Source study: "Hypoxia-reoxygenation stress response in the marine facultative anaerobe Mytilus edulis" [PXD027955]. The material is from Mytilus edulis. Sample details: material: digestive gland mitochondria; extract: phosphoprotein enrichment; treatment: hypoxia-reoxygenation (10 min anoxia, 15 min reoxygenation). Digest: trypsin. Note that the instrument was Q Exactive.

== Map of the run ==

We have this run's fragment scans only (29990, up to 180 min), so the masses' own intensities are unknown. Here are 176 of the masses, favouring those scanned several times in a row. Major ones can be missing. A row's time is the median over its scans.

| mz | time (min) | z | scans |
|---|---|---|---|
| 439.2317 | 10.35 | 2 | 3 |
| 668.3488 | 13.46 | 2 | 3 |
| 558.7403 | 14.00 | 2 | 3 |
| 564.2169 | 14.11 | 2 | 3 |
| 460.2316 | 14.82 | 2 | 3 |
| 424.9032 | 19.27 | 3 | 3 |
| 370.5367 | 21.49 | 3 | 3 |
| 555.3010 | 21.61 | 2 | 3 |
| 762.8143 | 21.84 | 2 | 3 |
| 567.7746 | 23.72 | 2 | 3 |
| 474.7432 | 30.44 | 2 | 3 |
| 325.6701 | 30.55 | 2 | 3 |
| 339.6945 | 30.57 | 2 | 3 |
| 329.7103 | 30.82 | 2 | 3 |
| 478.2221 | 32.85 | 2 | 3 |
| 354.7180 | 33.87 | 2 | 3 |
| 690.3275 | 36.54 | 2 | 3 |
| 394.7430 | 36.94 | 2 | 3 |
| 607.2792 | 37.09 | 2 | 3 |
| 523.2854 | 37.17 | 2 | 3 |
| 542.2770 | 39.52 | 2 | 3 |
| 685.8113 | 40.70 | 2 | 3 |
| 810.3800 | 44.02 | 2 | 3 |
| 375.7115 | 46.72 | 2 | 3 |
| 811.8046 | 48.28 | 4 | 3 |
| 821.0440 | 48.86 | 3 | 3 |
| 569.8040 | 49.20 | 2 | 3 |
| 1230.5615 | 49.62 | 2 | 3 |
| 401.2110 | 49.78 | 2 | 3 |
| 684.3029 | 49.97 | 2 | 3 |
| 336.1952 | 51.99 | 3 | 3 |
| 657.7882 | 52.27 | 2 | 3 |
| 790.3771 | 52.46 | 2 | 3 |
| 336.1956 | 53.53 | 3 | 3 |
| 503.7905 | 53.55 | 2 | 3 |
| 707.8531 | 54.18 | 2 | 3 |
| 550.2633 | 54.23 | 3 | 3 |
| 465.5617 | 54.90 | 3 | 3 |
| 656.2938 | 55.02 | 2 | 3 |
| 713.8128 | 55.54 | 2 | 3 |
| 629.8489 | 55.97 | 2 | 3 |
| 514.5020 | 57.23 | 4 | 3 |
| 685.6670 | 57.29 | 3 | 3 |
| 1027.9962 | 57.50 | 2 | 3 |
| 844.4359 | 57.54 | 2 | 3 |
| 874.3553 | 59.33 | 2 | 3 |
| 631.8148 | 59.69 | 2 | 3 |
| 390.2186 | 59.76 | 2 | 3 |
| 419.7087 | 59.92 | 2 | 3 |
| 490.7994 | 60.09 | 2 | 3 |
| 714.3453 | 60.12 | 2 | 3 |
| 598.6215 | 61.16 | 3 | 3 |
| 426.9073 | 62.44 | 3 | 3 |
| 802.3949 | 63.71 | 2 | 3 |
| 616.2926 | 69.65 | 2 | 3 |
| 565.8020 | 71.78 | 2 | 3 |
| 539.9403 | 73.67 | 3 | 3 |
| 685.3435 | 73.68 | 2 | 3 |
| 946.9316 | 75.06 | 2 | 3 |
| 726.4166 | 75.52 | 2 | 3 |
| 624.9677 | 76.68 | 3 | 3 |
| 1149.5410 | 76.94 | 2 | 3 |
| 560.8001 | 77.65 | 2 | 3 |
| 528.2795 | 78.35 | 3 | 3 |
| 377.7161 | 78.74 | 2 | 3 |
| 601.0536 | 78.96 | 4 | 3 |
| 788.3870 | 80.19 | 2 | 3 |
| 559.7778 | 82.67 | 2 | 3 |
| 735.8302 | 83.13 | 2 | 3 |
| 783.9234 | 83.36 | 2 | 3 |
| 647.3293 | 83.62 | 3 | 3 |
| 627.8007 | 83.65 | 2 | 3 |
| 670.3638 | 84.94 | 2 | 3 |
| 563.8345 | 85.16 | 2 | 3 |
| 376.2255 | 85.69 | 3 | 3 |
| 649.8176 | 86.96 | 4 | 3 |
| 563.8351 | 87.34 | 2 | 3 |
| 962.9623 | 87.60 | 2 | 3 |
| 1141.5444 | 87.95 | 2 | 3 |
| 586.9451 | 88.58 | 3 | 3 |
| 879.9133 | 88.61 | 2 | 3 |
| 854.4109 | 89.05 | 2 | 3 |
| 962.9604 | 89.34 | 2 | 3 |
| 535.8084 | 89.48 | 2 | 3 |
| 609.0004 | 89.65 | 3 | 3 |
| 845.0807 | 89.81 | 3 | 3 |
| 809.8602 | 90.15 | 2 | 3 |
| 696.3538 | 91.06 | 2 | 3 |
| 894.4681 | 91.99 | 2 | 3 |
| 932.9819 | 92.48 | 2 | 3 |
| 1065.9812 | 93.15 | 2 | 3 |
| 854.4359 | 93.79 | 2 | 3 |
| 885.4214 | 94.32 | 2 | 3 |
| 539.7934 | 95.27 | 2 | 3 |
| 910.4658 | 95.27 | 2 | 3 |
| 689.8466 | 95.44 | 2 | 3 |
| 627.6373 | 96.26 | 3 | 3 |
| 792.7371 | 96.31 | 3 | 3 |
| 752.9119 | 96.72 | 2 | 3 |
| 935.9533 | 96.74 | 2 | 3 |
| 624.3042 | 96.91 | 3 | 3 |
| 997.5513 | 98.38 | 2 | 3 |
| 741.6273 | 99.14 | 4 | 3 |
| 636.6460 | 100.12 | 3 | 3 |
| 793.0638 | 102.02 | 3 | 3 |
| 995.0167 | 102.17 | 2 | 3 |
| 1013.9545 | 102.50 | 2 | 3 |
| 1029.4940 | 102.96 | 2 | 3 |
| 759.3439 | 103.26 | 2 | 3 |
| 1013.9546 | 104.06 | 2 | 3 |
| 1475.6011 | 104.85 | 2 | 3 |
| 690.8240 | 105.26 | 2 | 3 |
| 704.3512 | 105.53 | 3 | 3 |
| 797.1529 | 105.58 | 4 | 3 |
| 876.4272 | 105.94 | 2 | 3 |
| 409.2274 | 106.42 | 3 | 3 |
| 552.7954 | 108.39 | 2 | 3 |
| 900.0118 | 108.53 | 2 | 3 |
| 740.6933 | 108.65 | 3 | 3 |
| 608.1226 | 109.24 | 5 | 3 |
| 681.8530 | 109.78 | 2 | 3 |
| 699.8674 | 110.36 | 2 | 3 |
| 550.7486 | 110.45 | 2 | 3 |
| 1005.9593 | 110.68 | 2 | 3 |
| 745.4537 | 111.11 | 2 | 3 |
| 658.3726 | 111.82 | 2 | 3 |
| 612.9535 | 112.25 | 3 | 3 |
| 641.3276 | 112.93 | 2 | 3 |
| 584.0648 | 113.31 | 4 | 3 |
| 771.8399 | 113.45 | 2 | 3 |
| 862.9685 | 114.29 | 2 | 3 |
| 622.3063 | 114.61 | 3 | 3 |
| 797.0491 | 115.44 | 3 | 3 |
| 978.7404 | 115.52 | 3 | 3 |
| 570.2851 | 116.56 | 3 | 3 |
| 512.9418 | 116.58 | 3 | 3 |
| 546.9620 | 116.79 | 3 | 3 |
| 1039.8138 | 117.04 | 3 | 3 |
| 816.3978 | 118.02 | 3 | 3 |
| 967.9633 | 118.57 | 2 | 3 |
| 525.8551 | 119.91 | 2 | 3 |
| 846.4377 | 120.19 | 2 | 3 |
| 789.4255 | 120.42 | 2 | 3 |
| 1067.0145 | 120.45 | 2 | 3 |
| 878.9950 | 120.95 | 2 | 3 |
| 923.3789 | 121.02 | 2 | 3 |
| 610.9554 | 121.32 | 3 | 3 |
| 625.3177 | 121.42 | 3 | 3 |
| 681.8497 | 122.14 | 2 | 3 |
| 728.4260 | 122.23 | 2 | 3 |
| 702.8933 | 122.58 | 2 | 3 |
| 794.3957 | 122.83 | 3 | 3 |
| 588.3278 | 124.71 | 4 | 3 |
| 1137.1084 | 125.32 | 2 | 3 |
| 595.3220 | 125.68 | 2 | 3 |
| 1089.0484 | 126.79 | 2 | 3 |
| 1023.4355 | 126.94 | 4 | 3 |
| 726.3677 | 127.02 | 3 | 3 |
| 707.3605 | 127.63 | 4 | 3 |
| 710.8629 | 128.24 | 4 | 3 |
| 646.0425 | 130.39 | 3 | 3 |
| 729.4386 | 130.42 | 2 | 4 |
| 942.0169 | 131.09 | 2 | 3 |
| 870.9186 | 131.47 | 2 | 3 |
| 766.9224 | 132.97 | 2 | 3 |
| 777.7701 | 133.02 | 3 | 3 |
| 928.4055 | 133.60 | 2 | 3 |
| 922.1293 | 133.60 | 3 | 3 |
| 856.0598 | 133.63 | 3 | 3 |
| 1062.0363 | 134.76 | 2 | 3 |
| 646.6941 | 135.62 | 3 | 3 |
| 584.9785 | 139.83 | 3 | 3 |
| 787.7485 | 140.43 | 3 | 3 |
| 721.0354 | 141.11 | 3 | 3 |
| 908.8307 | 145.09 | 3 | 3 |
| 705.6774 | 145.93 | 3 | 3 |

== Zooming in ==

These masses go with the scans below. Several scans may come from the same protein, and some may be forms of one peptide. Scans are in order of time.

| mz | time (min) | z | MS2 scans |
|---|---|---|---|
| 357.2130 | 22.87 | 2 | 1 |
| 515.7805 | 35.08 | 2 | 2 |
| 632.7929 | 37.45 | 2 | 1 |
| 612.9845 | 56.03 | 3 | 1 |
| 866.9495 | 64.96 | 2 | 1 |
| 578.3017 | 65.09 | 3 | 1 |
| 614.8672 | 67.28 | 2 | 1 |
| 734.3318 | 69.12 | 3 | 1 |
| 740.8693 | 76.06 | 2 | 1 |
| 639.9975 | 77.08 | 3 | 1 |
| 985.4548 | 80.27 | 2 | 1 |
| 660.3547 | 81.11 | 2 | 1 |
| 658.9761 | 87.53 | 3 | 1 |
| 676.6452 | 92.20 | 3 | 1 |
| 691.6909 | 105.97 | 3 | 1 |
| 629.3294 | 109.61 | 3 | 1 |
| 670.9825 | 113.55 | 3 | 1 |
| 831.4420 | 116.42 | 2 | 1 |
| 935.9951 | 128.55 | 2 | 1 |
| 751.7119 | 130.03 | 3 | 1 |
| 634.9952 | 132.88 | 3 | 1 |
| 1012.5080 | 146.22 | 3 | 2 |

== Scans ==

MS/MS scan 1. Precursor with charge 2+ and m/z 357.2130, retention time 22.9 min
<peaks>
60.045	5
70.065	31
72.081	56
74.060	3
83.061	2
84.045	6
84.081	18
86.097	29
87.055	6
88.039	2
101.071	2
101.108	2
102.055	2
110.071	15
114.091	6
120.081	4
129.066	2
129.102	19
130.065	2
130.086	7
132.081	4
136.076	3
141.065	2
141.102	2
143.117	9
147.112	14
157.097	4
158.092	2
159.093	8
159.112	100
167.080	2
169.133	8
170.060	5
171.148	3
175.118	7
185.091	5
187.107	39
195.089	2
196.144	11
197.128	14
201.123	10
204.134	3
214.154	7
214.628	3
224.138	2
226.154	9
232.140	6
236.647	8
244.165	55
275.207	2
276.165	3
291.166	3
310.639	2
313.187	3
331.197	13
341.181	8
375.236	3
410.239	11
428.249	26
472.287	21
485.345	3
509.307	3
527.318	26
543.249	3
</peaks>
Call: SVVPSPK
Estimated confidence: 99%
Source protein: Tubulin beta chain (MEDL_13752, A0A8S3QW63)
Annotated peaks: a2 (159.11), imm. V (72.08), y2 (244.17), b2 (187.11), imm. P (70.07), y5 (527.32), y4 (428.25), y1-18 (129.10), imm. K-17 (84.08), int. VP (197.13), y1 (147.11), y3 (331.20), y4-18 (410.24), y2-18 (226.15), int. VP-28 (169.13), y1-17 (130.09), a1 (60.05), int. PS (185.09), int. PS-28 (157.10), y4^2+ (214.63), y5-18 (509.31), y3-18 (313.19), imm. K (101.11), int. PS-18 (167.08)

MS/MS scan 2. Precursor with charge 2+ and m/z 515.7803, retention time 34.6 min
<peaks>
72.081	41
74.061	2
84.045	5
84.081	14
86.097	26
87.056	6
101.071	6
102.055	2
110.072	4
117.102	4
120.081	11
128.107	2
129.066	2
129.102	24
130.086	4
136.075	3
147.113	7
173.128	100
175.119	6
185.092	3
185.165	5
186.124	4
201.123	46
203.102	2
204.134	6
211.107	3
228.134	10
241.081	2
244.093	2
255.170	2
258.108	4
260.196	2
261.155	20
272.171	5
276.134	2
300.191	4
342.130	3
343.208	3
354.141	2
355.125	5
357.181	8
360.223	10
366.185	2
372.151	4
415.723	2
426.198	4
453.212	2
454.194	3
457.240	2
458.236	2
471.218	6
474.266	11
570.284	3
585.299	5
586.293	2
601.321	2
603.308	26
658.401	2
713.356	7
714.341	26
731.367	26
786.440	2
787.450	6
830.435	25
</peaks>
Call: SLVQENVGGK
Estimated confidence: 99%
Source protein: STAS domain-containing protein (MEDL_20594, A0A8S3RGW0)
Annotated peaks: a2 (173.13), b2 (201.12), imm. V (72.08), y7 (731.37), imm. L/I (86.10), y7-17 (714.34), y6 (603.31), y8 (830.44), y1-18 (129.10), y3 (261.16), imm. K-17 (84.08), y5 (474.27), y4 (360.22), int. VQ (228.13), y7-18^2+ (357.18), y7-18 (713.36), y1 (147.11), imm. N (87.06), imm. Q (101.07), int. VQEN (471.22), y2 (204.13), y6-18 (585.30), imm. E-18 (84.05), y1-17 (130.09), int. QEN (372.15), int. QE (258.11), b3 (300.19), y2-18 (186.12), y7^2+ (366.19), imm. E (102.06), int. EN (244.09), y8^2+ (415.72), int. QEN-18 (354.14), y5-17 (457.24)

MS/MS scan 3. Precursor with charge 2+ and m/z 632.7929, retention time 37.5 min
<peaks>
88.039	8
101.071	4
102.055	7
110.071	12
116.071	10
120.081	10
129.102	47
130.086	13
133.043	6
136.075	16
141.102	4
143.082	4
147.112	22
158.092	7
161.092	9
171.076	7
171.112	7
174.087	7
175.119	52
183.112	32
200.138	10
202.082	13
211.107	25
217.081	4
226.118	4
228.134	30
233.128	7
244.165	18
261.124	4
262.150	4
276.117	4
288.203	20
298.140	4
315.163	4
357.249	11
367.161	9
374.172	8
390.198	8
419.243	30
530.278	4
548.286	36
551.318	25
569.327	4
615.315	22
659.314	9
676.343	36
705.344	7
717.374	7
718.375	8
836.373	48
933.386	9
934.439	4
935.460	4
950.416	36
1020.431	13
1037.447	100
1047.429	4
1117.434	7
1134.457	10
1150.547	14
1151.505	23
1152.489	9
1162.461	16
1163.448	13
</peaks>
Call: LNSNC[+57.0215]QEMIR
Estimated confidence: 99%
Source protein: Transmembrane protein 214 (MEDL_34575, A0A8S3SJX2)
Annotated peaks: y8 (1037.45), y1 (175.12), y6 (836.37), y7 (950.42), y4 (548.29), y5 (676.34), b2 (228.13), y3 (419.24), b2-17 (211.11), y2 (288.20), y8-17 (1020.43), int. NS (202.08), y9-17 (1134.46), a2 (200.14), y5-17 (659.31), y7-17 (933.39), int. EMI (374.17), imm. E (102.06), int. NS-28 (174.09), y1-17 (158.09), imm. C(cam) (133.04), b3-17 (298.14), b3 (315.16), imm. Q (101.07), y4-18 (530.28)

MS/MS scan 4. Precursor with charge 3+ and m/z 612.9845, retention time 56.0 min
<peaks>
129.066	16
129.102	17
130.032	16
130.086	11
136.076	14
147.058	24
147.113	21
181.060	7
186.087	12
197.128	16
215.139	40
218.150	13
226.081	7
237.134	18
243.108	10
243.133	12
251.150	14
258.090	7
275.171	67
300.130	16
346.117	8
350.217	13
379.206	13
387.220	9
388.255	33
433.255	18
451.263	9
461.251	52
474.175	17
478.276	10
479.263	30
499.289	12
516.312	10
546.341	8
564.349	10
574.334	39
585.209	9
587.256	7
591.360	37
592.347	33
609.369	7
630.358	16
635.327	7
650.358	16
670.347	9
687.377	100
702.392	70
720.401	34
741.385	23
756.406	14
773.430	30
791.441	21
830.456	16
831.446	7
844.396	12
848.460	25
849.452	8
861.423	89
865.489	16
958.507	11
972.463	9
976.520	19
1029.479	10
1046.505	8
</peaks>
Call: EIVHLQAGQC[+71.0371]GNQIGAK
Estimated confidence: 45%
Could also be: EIVHIQAGQC[+71.0371]GNQIGAK (confidence 45%)
These differ only by I and L, which have the same mass.
Source protein: a variant or close relative of Tubulin beta chain (MEDL_13752, A0A8S3QW63)
Annotated peaks under the best match: y7 (687.38), y8 (861.42), b6-18 (702.39), y3 (275.17), b4-18 (461.25), a2 (215.14), b5-18 (574.33), b6 (720.40), y4 (388.26), b5 (592.35), b4 (479.26), b7-18 (773.43), b8 (848.46), b7 (791.44), y1 (147.11), b9 (976.52), int. VH (237.13), int. QC[+71.0371]GN (474.18), y1-18 (129.10), b8-18 (830.46), int. GNQ (300.13), y6 (630.36), int. AG (129.07), int. HL (251.15), int. HLQ (379.21), int. IVH (350.22), y2 (218.15), y8-17 (844.40), y5-17 (499.29), b2 (243.13), int. GQ (186.09), b9-18 (958.51), y1-17 (130.09), int. VHLQ (478.28), int. NQ (243.11), y5 (516.31), a5 (564.35), y10-17 (1029.48), y9-17 (972.46), y7-17 (670.35), b7-18^2+ (387.22), a4 (451.26), int. C[+71.0371]GN (346.12), y10 (1046.51)

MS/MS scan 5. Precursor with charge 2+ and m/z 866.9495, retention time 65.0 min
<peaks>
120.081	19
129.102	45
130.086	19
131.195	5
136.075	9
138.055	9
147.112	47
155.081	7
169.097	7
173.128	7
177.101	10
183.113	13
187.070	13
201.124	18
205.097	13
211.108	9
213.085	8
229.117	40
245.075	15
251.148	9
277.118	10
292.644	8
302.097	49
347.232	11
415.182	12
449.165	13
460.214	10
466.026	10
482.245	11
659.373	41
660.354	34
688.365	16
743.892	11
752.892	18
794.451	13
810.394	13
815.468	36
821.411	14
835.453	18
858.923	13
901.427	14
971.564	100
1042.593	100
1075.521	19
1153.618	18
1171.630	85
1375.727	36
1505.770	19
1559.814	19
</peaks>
Call: LDEGFEAGVRPQSSLK
Estimated confidence: 99%
Source protein: STAS domain-containing protein (MEDL_20594, A0A8S3RGW0)
Annotated peaks: y10 (1042.59), y9 (971.56), y11 (1171.63), int. DEG (302.10), y1 (147.11), y1-18 (129.10), y6 (659.37), b2 (229.12), y7 (815.47), y13 (1375.73), imm. F (120.08), y1-17 (130.09), a2 (201.12), y11-18 (1153.62), y14^2+ (752.89), y13^2+ (688.37), int. DE (245.08), int. DEGF (449.17), y15^2+ (810.39), int. GF (205.10), int. EG (187.07), b4 (415.18), y3 (347.23), y14-18^2+ (743.89), int. FE (277.12), int. GF-28 (177.10), b2-18 (211.11)

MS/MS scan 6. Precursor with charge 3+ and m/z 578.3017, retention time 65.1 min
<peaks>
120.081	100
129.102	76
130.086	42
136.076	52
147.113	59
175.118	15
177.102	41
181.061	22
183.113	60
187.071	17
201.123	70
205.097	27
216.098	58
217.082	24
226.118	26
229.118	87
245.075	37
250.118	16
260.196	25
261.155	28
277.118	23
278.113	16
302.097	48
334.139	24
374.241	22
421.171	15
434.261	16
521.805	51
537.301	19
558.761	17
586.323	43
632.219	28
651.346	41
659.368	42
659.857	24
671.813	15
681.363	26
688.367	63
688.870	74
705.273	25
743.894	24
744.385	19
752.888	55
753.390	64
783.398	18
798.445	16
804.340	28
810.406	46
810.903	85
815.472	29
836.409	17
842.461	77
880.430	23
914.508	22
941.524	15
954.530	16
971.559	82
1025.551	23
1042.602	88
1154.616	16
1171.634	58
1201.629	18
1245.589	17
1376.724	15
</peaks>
Same neutral mass as scan 5, in a different charge state and at about the same time. The peaks in common include scan 5's y6, y7, y9, y10, y11, y13^2+, y14^2+ and y15^2+.
Call: LDEGFEAGVRPQSSLK
Estimated confidence: 99%
Source protein: STAS domain-containing protein (MEDL_20594, A0A8S3RGW0)
Annotated peaks: imm. F (120.08), y10 (1042.60), b2 (229.12), y15^2+ isotope (810.90), y9 (971.56), y1-18 (129.10), y13^2+ isotope (688.87), a2 (201.12), y14^2+ isotope (753.39), y13^2+ (688.37), y1 (147.11), y11 (1171.63), int. QS (216.10), y14^2+ (752.89), y10^2+ (521.81), int. DEG (302.10), y15^2+ (810.41), y11^2+ (586.32), y6 (659.37), y1-17 (130.09), y12-17^2+ (651.35), int. GF-28 (177.10), int. DE (245.08), y7 (815.47), int. GF (205.10), int. PQ (226.12), y2 (260.20), y14-18^2+ (743.89), y12^2+ (659.86), int. DE-28 (217.08), int. EGF (334.14), int. FE (277.12), y14-17^2+ (744.39), int. EG (187.07), y7-17 (798.45), y9-17 (954.53), y4 (434.26), y11-17 (1154.62)

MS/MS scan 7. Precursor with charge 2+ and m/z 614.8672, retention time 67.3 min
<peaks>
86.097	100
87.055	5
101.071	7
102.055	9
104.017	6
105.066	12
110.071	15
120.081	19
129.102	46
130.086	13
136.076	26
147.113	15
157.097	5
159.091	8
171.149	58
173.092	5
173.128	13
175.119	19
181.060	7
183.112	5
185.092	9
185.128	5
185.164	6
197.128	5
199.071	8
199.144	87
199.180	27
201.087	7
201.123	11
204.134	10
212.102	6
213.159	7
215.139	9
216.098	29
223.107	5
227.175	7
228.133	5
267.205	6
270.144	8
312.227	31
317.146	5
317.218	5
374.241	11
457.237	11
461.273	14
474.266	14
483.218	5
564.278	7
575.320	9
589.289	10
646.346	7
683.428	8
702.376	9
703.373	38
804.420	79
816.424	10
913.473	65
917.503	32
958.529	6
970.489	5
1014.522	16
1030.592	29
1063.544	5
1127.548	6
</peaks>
Call: VVLITGANSGLGK
Estimated confidence: 99%
Source protein: DHRS7B (MEDL_14234, A0A8S3R352)
Annotated peaks: imm. L/I (86.10), b2 (199.14), y9 (804.42), a2 (171.15), y1-18 (129.10), y8 (703.37), y10 (917.50), b3 (312.23), y11 (1030.59), int. LI-28 (199.18), y1 (147.11), y5 (461.27), y1-17 (130.09), y4 (374.24), y2 (204.13), y6 (575.32), int. IT (215.14), int. VL (213.16), int. LI (227.18), y7 (646.35), int. VL-28 (185.16), imm. N (87.06), int. GLG (228.13), y3 (317.22), int. IT-18 (197.13)

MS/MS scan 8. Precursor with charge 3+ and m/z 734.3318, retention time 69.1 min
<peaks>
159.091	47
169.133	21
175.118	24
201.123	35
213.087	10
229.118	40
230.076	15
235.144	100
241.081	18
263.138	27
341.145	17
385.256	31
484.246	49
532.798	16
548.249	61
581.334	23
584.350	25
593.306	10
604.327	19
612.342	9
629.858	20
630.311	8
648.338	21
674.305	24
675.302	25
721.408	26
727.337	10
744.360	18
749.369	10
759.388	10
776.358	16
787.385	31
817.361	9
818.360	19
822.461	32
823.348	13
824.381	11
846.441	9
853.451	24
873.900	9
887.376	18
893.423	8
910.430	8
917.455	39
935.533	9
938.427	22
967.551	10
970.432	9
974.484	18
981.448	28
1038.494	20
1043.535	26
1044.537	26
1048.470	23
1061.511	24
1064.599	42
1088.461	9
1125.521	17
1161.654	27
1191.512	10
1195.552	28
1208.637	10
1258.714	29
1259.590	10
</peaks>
Call: DNWSSNSDSGSELTHAQPIR
Estimated confidence: 99%
Source protein: TRIM56 (MEDL_13059, A0A8S3QTT6)
Annotated peaks: imm. W (159.09), y9 (1064.60), y7 (822.46), y3 (385.26), y6 (721.41), y5 (584.35), y1 (175.12), y12^2+ (648.34), y9^2+ (532.80), b2 (230.08), y11 (1208.64), y14^2+ (749.37), y8 (935.53), y17^2+ (893.42)

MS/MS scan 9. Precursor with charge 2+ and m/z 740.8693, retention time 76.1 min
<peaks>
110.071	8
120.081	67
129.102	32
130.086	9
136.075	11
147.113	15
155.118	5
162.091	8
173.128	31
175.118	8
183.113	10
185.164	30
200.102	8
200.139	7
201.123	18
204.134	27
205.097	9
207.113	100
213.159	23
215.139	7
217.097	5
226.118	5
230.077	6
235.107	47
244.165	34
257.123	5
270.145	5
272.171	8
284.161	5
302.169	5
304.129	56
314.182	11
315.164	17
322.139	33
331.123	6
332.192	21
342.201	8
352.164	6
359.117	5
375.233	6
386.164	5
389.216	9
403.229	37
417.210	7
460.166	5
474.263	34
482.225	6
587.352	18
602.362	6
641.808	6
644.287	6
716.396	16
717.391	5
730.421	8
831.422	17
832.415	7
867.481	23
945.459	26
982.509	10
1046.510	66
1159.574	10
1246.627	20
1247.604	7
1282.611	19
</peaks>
Call: SFSITNDELAAQGK
Estimated confidence: 99%
Source protein: Transmembrane protein 214 (MEDL_34575, A0A8S3SJX2)
Annotated peaks: a2 (207.11), imm. F (120.08), y10 (1046.51), b3-18 (304.13), b2 (235.11), y4 (403.23), y5 (474.26), b3 (322.14), y1-18 (129.10), int. SI-28 (173.13), y2 (204.13), y9 (945.46), y3 (332.19), y12 (1246.63), y6 (587.35), int. SI (201.12), y3-17 (315.16), y8 (831.42), y7 (716.40), y1 (147.11), y3-18 (314.18), int. SI-18 (183.11), y1-17 (130.09), int. AQ (200.10), b4-18 (417.21), int. IT (215.14), int. TND (331.12), int. ND (230.08), b2-18 (217.10), int. SIT (302.17), int. TNDE (460.17), int. NDE (359.12), int. SIT-18 (284.16), int. AQG (257.12)

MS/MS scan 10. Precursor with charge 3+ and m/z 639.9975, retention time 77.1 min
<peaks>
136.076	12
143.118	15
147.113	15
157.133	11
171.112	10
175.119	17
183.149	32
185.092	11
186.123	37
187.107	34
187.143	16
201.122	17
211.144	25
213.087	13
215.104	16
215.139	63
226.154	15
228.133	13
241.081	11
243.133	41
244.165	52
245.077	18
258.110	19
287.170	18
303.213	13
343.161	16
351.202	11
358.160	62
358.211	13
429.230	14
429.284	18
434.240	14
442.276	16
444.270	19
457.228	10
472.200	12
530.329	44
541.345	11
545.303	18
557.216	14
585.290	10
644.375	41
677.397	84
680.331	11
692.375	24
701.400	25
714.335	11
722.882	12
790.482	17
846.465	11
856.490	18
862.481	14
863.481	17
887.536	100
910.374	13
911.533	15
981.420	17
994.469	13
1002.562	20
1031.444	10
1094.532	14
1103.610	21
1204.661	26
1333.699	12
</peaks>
Call: LEDVQETTDPLFTGKPK
Estimated confidence: 99%
Source protein: Transmembrane protein 214 (MEDL_34575, A0A8S3SJX2)
Annotated peaks: y8 (887.54), y6 (677.40), a2 (215.14), b3 (358.16), y2 (244.17), y5 (530.33), b2 (243.13), int. PLFTGK (644.38), int. GK (186.12), int. DV-28 (187.11), int. PL-28 (183.15), y11 (1204.66), int. PL (211.14), y10 (1103.61), y9 (1002.56), int. QE (258.11), y8^2+ (444.27), int. ED (245.08), int. TGK (287.17), y4 (429.28), y7 (790.48), int. DVQ (343.16), int. DV (215.10), y1 (147.11), y2-18 (226.15), int. FTGK (434.24), int. DP (213.09), int. VQ (228.13), int. PLF (358.21), y12 (1333.70), int. EDVQ (472.20), int. DP-28 (185.09), b6 (714.34), b5 (585.29), b4 (457.23), b9 (1031.44)

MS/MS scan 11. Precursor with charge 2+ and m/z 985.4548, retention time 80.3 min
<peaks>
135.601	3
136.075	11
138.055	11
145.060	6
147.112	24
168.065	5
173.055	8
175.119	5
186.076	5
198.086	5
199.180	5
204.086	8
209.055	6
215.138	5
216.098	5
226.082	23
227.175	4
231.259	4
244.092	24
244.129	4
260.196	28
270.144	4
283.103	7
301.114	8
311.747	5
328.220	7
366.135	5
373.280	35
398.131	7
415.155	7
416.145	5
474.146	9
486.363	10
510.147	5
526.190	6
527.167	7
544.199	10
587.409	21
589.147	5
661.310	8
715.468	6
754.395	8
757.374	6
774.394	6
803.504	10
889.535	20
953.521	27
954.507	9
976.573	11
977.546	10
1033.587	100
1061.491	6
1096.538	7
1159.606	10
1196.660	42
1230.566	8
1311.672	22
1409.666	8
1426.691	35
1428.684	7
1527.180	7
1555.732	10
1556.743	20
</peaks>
Call: GDQNEDDYGSSSQTILLK
Estimated confidence: 99%
Source protein: C1QL (MEDL_22354, A0A8S3RJ79)
Annotated peaks: y10 (1033.59), y11 (1196.66), y13 (1426.69), y3 (373.28), y2 (260.20), int. DQ (244.09), y1 (147.11), y12 (1311.67), y5 (587.41), y8 (889.54), imm. Y (136.08), y9 (976.57), y4 (486.36), y14 (1555.73), b5 (544.20), int. NEDD (474.15), b3 (301.11), y13-17 (1409.67), b2 (173.06), b4-17 (398.13), b3-18 (283.10), b4 (415.16), b5-17 (527.17), int. TIL (328.22), b5-18 (526.19), y6 (715.47), a2 (145.06), int. TI (215.14), int. SQ-18 (198.09), int. IL-28 (199.18), int. SQ (216.10), int. IL (227.18)

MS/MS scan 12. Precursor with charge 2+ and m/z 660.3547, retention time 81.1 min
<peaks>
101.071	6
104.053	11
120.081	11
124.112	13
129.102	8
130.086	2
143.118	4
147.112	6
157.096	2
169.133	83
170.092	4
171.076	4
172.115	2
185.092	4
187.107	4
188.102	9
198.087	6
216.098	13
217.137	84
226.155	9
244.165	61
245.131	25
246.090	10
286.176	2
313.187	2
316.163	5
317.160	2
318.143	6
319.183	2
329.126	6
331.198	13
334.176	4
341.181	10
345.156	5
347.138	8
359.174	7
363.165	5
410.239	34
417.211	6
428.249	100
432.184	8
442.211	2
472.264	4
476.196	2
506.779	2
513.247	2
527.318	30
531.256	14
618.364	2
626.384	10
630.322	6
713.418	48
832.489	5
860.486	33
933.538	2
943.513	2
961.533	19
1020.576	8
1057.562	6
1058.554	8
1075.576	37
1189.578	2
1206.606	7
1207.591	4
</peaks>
Relative to scan 1, the neutral mass is about 606.28 Da heavier. The peaks in common include scan 1's y1, y2, y3, y4 and y5.
Call: IMNTFSVVPSPK
Estimated confidence: 99%
Source protein: a variant or close relative of Tubulin beta chain (MEDL_13752, A0A8S3QW63)
Annotated peaks: y4 (428.25), a2 (217.14), y2 (244.17), y7 (713.42), y10 (1075.58), y4-18 (410.24), y8 (860.49), y5 (527.32), b2 (245.13), y9 (961.53), int. NT (216.10), y3 (331.20), imm. F (120.08), imm. M (104.05), int. MN (246.09), y6 (626.38), int. NT-28 (188.10), y2-18 (226.16), int. MNT (347.14), y1-18 (129.10), b3 (359.17), y11 (1206.61), int. NT-18 (198.09), y10-18 (1057.56), int. MNT-18 (329.13), y1 (147.11), int. NTF-18 (345.16), int. FSV-18 (316.16), int. NTF (363.17), int. PS (185.09), int. SV (187.11), y9-18^2+ (472.26), int. FSV (334.18), y1-17 (130.09), y3-18 (313.19), int. SVV (286.18), b4-18 (442.21), int. PS-28 (157.10)

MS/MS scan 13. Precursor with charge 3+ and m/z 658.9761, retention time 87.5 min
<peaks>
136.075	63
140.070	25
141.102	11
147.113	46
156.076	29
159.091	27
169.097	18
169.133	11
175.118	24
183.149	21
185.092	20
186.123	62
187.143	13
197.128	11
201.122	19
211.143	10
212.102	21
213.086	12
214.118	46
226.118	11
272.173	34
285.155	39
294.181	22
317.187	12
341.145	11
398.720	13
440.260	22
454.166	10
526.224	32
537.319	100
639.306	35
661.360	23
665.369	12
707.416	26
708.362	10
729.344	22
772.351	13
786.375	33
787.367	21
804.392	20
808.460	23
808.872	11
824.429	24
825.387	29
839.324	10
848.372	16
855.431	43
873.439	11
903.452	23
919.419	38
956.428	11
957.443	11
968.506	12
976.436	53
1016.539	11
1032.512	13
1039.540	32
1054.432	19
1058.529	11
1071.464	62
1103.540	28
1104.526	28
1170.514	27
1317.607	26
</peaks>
Call: QTQGEIFVDMC[+57.0215]KDQFK selected as M+1
Estimated confidence: 99%
Source protein: 1-phosphatidylinositol 4,5-bisphosphate phosphodiesterase (MEDL_34141, A0A8S3SHQ6)
Annotated peaks: y8 (1071.46), y1 (147.11), b6-18 (639.31), b7-18 (786.38), b5-18 (526.22), y6 (825.39), y9 (1170.51), y10 (1317.61), b8 (903.45), y2 (294.18), b7-17 (787.37), b2-18 (212.10), b7 (804.39), y8-17 (1054.43), b2-17 (213.09), y5 (665.37), b3-17 (341.15), y7 (956.43), y13^2+ (808.87)

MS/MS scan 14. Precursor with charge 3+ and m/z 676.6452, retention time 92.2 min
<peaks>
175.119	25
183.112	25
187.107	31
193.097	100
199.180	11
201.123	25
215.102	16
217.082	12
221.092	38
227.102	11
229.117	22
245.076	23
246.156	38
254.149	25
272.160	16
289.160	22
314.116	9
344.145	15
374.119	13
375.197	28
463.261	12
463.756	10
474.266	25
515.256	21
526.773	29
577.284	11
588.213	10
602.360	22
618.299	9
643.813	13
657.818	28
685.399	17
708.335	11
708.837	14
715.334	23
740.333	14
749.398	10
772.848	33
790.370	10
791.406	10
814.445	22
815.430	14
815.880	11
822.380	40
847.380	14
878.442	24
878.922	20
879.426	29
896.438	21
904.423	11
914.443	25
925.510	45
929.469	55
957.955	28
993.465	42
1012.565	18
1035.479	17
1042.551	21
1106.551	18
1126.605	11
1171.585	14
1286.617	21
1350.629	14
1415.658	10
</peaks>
Call: GYLDVEDEIDEM[+15.9949]KVEAR selected as M+1
Estimated confidence: 99%
Source protein: SLC2A1 (MEDL_19774, A0A8S3RGE2)
Annotated peaks: a2 (193.10), y8-64 (929.47), y8 (993.47), b2 (221.09), y2 (246.16), y3 (375.20), y4 (474.27), y1 (175.12), y7 (878.44), y7-64 (814.45), y5 (602.36), y9-64 (1042.55), y11-64 (1286.62), y9 (1106.55), y6-64 (685.40), int. DVE (344.15), y11 (1350.63), y12-64^2+ isotope (708.84), y14^2+ (847.38), y12^2+ (740.33), y10-64 (1171.59), int. EDE (374.12), y12-64^2+ (708.34), y12-64 (1415.66), y6 (749.40), y10^2+ (618.30)

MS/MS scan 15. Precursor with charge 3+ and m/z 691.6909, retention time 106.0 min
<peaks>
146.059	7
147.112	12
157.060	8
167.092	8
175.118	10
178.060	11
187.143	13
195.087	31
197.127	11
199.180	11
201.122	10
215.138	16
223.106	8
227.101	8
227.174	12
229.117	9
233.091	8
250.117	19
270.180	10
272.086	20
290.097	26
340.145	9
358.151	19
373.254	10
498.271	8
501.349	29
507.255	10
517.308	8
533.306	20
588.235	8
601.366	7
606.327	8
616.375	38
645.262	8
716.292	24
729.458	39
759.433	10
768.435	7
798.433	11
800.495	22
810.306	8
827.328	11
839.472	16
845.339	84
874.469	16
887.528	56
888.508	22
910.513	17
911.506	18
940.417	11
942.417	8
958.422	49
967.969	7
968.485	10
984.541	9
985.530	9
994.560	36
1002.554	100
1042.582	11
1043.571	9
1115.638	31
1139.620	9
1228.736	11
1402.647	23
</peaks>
Call: GHYTEGAELIDSALDVVRK
Estimated confidence: 99%
Source protein: a variant or close relative of Tubulin beta chain (MEDL_13752, A0A8S3QW63)
Annotated peaks: y9 (1002.55), b8 (845.34), y8 (887.53), b9 (958.42), y6 (729.46), y5 (616.38), y10 (1115.64), b2 (195.09), y4 (501.35), b7 (716.29), y7 (800.50), b3 (358.15), y1 (147.11), int. LI (227.17), int. LI-28 (199.18), b8-18 (827.33), b9-18 (940.42), int. ID-28 (201.12), y9-18 (984.54), y9-17 (985.53), int. ID (229.12), b6 (645.26), a2 (167.09), b5 (588.24)

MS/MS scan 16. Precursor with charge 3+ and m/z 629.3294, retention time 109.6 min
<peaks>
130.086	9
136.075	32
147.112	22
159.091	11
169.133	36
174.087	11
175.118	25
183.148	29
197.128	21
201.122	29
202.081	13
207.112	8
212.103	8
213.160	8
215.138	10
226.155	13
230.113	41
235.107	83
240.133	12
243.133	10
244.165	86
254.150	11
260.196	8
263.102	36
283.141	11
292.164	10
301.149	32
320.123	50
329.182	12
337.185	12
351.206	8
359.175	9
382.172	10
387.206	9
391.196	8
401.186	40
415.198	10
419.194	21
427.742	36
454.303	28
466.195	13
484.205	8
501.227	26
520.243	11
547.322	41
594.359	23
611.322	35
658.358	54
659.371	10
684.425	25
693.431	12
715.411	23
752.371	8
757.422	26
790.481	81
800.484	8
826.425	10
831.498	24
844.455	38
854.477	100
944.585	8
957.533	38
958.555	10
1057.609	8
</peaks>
Call: DFGVTQVGDIPVGM[+15.9949]PIPK
Estimated confidence: 99%
Source protein: STAS domain-containing protein (MEDL_20594, A0A8S3RGW0)
Annotated peaks: y8 (854.48), y2 (244.17), a2 (235.11), y8-64 (790.48), y6 (658.36), b3 (320.12), int. TQ (230.11), int. PVGM[+15.9949] (401.19), y8^2+ (427.74), b2 (263.10), int. PV-28 (169.13), int. PVGM[+15.9949]PI (611.32), int. VT (201.12), y4 (454.30), y7 (757.42), y6-64 (594.36), y1 (147.11), int. PV (197.13), b4 (419.19), y2-18 (226.16), int. VTQ (329.18), y7-64 (693.43), int. PVG (254.15), b5 (520.24), int. GM[+15.9949]PI (415.20), y1-17 (130.09), a4 (391.20), int. TQ-18 (212.10)

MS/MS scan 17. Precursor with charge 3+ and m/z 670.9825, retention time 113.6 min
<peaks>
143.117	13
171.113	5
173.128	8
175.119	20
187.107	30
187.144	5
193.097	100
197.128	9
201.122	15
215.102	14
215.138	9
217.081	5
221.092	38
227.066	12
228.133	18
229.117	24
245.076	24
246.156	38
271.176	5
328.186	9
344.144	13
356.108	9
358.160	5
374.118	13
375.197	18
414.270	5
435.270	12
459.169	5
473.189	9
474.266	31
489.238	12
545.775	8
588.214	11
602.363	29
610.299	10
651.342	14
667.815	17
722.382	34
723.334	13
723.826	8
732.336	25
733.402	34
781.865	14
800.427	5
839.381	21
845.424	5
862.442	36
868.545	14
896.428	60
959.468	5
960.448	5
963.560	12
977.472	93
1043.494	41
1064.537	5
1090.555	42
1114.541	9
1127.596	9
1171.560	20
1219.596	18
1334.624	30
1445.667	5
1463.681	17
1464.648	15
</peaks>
Call: GYLDVEDEIDEMKVEAR
Estimated confidence: 99%
Source protein: SLC2A1 (MEDL_19774, A0A8S3RGE2)
Annotated peaks: a2 (193.10), y8 (977.47), y9 (1090.56), y2 (246.16), b2 (221.09), y7 (862.44), y6 (733.40), y4 (474.27), int. DV-28 (187.11), y11 (1334.62), y5 (602.36), y12^2+ (732.34), int. ED (245.08), int. LD (229.12), y14^2+ (839.38), y1 (175.12), y3 (375.20), y10 (1219.60), y11^2+ (667.82), int. LD-28 (201.12), int. DV (215.10), y13^2+ (781.87), int. DVE (344.14), int. EDE (374.12), y12-18^2+ (723.33), y8^2+ (489.24), int. ED-18 (227.07), y10^2+ (610.30), int. VEDE (473.19), int. LDV (328.19), int. EDE-18 (356.11), y9^2+ (545.78), y12-17^2+ (723.83), int. DVED (459.17), int. DEI (358.16), y8-17 (960.45), y8-18 (959.47), y7-17 (845.42), int. ED-28 (217.08), y12-18 (1445.67)

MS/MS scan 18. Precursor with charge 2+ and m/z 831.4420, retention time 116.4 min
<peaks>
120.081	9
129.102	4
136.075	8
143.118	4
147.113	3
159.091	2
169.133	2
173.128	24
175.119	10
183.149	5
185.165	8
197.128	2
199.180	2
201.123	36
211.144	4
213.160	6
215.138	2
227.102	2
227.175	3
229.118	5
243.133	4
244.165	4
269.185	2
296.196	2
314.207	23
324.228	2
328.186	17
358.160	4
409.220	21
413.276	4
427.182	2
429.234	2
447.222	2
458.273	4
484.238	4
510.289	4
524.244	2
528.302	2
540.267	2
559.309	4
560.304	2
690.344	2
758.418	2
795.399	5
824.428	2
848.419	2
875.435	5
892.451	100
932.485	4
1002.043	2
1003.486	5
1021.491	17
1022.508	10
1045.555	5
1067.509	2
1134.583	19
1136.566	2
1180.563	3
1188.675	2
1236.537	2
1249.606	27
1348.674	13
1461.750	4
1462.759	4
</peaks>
Call: SILVDLEPGTLDYAR
Estimated confidence: 99%
Source protein: a variant or close relative of Tubulin beta chain (MEDL_13752, A0A8S3QW63)
Annotated peaks: y8 (892.45), b2 (201.12), y11 (1249.61), a2 (173.13), b3 (314.21), y3 (409.22), y10 (1134.58), y9 (1021.49), int. LVD (328.19), y12 (1348.67), y1 (175.12), imm. Y (136.08), int. LV-28 (185.17), int. LV (213.16), int. DL (229.12), y7 (795.40), y9-18 (1003.49), int. DLE (358.16), y13 isotope (1462.76), b4 (413.28), b5-18 (510.29), int. LE (243.13), int. PGTLD (484.24), y13 (1461.75), int. IL (227.18), int. IL-28 (199.18), int. TL-18 (197.13), b3-18 (296.20), int. TL (215.14), y4 (524.24), int. EP (227.10), b5 (528.30)

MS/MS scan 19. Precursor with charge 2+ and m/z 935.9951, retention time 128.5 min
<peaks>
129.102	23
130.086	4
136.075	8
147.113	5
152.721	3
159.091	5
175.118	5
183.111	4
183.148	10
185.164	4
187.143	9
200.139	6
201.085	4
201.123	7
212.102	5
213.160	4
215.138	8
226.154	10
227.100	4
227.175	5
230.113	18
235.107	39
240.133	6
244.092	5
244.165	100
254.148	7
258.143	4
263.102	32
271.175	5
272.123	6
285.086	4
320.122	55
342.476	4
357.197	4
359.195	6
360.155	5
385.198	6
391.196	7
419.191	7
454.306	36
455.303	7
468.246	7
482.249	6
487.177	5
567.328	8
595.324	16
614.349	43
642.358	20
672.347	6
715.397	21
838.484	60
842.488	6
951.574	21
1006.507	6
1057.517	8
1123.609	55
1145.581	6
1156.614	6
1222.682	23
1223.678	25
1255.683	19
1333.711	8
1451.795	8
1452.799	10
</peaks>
Call: DFGVTQVGDIPVGMPIPK selected as M+1
Estimated confidence: 99%
Source protein: STAS domain-containing protein (MEDL_20594, A0A8S3RGW0)
Annotated peaks: y2 (244.17), y8 (838.48), b3 (320.12), y11 (1123.61), a2 (235.11), y4 (454.31), b2 (263.10), y12 isotope (1223.68), y1-18 (129.10), y12 (1222.68), y9 (951.57), y6 (642.36), int. TQ (230.11), int. PVGMPI (595.32), y14 isotope (1452.80), y2-18 (226.15), y14 (1451.80), y13-17 (1333.71), b4 (419.19), int. VT (201.12), a4 (391.20), int. PVG (254.15), int. VGD (272.12), int. GVT-18 (240.13), y1 (147.11), int. TQ-18 (212.10), int. GVT (258.14), y1-17 (130.09), int. VT-18 (183.11)

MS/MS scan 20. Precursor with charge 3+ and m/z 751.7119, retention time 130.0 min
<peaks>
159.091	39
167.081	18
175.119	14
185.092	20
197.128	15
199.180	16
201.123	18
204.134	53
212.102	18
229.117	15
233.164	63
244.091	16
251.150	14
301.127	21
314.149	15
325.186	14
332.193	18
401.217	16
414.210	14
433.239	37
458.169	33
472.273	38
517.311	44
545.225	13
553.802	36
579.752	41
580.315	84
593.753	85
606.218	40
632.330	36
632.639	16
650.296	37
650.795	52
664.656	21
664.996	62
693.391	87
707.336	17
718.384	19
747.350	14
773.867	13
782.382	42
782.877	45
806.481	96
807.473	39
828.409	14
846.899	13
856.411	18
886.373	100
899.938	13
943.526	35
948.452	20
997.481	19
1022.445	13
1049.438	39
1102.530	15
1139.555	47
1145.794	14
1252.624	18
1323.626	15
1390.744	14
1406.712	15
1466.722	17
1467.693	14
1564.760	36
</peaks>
Call: FIPPSFPN[+0.9840]MDYHLIFTQGK
Estimated confidence: 85%
Could also be: another sequence or form (confidence 15%)
Source protein: HM13 (MEDL_18272, A0A8S3RFK2)
Annotated peaks: y7 (806.48), y6 (693.39), y5 (580.32), a2 (233.16), y2 (204.13), y13^2+ (782.88), y8^2+ (472.27), y4 (433.24), y9^2+ (553.80), y13 (1564.76), y8 (943.53), y16^2+ (948.45), y14^2+ (856.41), y3 (332.19), y16^3+ (632.64), b14-18^2+ (828.41), int. YHL (414.21), y12 (1467.69), y13-18^2+ (773.87), y15^2+ (899.94)

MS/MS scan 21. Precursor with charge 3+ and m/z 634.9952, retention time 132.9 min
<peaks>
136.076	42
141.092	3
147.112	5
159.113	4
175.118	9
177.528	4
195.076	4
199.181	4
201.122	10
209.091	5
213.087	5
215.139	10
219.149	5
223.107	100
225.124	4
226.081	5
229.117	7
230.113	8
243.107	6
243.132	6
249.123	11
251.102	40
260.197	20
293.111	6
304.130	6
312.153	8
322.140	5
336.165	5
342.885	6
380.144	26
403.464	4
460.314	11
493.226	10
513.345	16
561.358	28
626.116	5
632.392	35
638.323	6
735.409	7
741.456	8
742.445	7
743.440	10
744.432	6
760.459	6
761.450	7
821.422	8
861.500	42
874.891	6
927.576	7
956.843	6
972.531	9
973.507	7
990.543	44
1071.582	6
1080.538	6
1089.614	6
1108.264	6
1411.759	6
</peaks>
Call: SYEISSFVETQATSLLK
Estimated confidence: 99%
Source protein: 1-phosphatidylinositol 4,5-bisphosphate phosphodiesterase (MEDL_34141, A0A8S3SHQ6)
Annotated peaks: a2 (223.11), y9 (990.54), imm. Y (136.08), y8 (861.50), b2 (251.10), y6 (632.39), y5 (561.36), b3 (380.14), y2 (260.20), y4 (460.31), int. EI-28 (215.14), int. IS (201.12), b4 (493.23), y9-18 (972.53), int. TQ (230.11), y7-18 (742.45), int. VE (229.12), y9-17 (973.51), y7 (760.46), int. EI (243.13), y10 (1089.61), int. YE (293.11), int. SSF-18 (304.13), y1 (147.11), int. SSF (322.14), int. EI-18 (225.12)

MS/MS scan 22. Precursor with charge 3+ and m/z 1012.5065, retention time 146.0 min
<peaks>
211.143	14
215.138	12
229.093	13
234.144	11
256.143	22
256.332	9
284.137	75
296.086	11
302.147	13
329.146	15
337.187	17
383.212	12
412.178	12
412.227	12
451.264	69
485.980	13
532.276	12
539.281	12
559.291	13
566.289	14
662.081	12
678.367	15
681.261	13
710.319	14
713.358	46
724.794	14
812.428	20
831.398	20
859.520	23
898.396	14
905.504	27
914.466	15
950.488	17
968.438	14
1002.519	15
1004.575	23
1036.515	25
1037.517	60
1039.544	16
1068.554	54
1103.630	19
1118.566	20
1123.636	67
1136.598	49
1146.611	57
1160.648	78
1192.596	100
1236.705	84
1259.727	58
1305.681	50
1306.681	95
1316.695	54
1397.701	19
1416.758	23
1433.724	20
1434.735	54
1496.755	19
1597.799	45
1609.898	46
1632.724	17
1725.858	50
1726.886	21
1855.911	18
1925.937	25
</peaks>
Call: GENNPWVTPIAEQYQLGVSHVFDYIR selected as M+3
Estimated confidence: 85%
Could also be: another sequence or form (confidence 15%)
Source protein: Ras suppressor protein 1 (MEDL_47240, A0A8S3TLR4)
Annotated peaks: y10 (1192.60), y11 isotope (1306.68), y3 (451.26), y8 isotope (1037.52), y11 (1305.68), y5 (713.36), y8 (1036.52), y6 (812.43), y19^2+ (1118.57), b8 (898.40), y4 (566.29), y9-18^2+ (559.29), b6-17 (681.26)

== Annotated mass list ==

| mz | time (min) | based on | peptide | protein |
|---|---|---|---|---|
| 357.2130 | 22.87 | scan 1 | SVVPSPK | Tubulin beta chain (A0A8S3QW63) |
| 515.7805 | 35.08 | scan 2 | SLVQENVGGK | STAS domain-containing protein (A0A8S3RGW0) |
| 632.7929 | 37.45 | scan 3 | LNSNC[+57.0215]QEMIR | Transmembrane protein 214 (A0A8S3SJX2) |
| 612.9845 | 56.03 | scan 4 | EIVHLQAGQC[+71.0371]GNQIGAK (I or L uncertain) | a variant or close relative of Tubulin beta chain (A0A8S3QW63) |
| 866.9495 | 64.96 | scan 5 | LDEGFEAGVRPQSSLK | STAS domain-containing protein (A0A8S3RGW0) |
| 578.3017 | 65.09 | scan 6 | LDEGFEAGVRPQSSLK | STAS domain-containing protein (A0A8S3RGW0) |
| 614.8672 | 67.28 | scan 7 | VVLITGANSGLGK | DHRS7B (A0A8S3R352) |
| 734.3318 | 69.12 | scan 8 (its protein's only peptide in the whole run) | DNWSSNSDSGSELTHAQPIR | TRIM56 (A0A8S3QTT6) (rests on one peptide) |
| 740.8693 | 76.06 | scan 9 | SFSITNDELAAQGK | Transmembrane protein 214 (A0A8S3SJX2) |
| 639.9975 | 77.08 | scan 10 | LEDVQETTDPLFTGKPK | Transmembrane protein 214 (A0A8S3SJX2) |
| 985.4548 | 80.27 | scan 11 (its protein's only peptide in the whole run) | GDQNEDDYGSSSQTILLK | C1QL (A0A8S3RJ79) (rests on one peptide) |
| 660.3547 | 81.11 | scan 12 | IMNTFSVVPSPK | a variant or close relative of Tubulin beta chain (A0A8S3QW63) |
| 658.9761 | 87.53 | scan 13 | QTQGEIFVDMC[+57.0215]KDQFK selected as M+1 | 1-phosphatidylinositol 4,5-bisphosphate phosphodiesterase (A0A8S3SHQ6) |
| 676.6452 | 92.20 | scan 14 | GYLDVEDEIDEM[+15.9949]KVEAR selected as M+1 | SLC2A1 (A0A8S3RGE2) |
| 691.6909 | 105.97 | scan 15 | GHYTEGAELIDSALDVVRK | a variant or close relative of Tubulin beta chain (A0A8S3QW63) |
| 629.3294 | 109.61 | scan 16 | DFGVTQVGDIPVGM[+15.9949]PIPK | STAS domain-containing protein (A0A8S3RGW0) |
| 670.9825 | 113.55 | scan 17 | GYLDVEDEIDEMKVEAR | SLC2A1 (A0A8S3RGE2) |
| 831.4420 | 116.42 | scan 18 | SILVDLEPGTLDYAR | a variant or close relative of Tubulin beta chain (A0A8S3QW63) |
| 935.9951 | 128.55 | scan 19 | DFGVTQVGDIPVGMPIPK selected as M+1 | STAS domain-containing protein (A0A8S3RGW0) |
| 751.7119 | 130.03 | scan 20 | FIPPSFPN[+0.9840]MDYHLIFTQGK | HM13 (A0A8S3RFK2) |
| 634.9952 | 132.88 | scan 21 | SYEISSFVETQATSLLK | 1-phosphatidylinositol 4,5-bisphosphate phosphodiesterase (A0A8S3SHQ6) |
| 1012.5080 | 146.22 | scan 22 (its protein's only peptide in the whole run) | GENNPWVTPIAEQYQLGVSHVFDYIR selected as M+3 | Ras suppressor protein 1 (A0A8S3TLR4) (rests on one peptide) |

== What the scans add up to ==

- Scans 1, 4, 12, 15 and 18: 5 peptides of Tubulin beta chain (MEDL_13752, A0A8S3QW63) or of its close relatives.
- Scans 2, 5, 6, 16 and 19: 3 peptides of STAS domain-containing protein (MEDL_20594, A0A8S3RGW0). These scans cover residues 104-119, 410-427 and 498-507 of its 842 residues.
- Scans 3, 9 and 10: 3 peptides of Transmembrane protein 214 (MEDL_34575, A0A8S3SJX2). These scans cover residues 146-162, 169-178 and 434-447 of its 678 residues.
- Scans 13 and 21: 2 peptides of 1-phosphatidylinositol 4,5-bisphosphate phosphodiesterase (MEDL_34141, A0A8S3SHQ6). These scans cover residues 600-616 and 1043-1058 of its 1210 residues.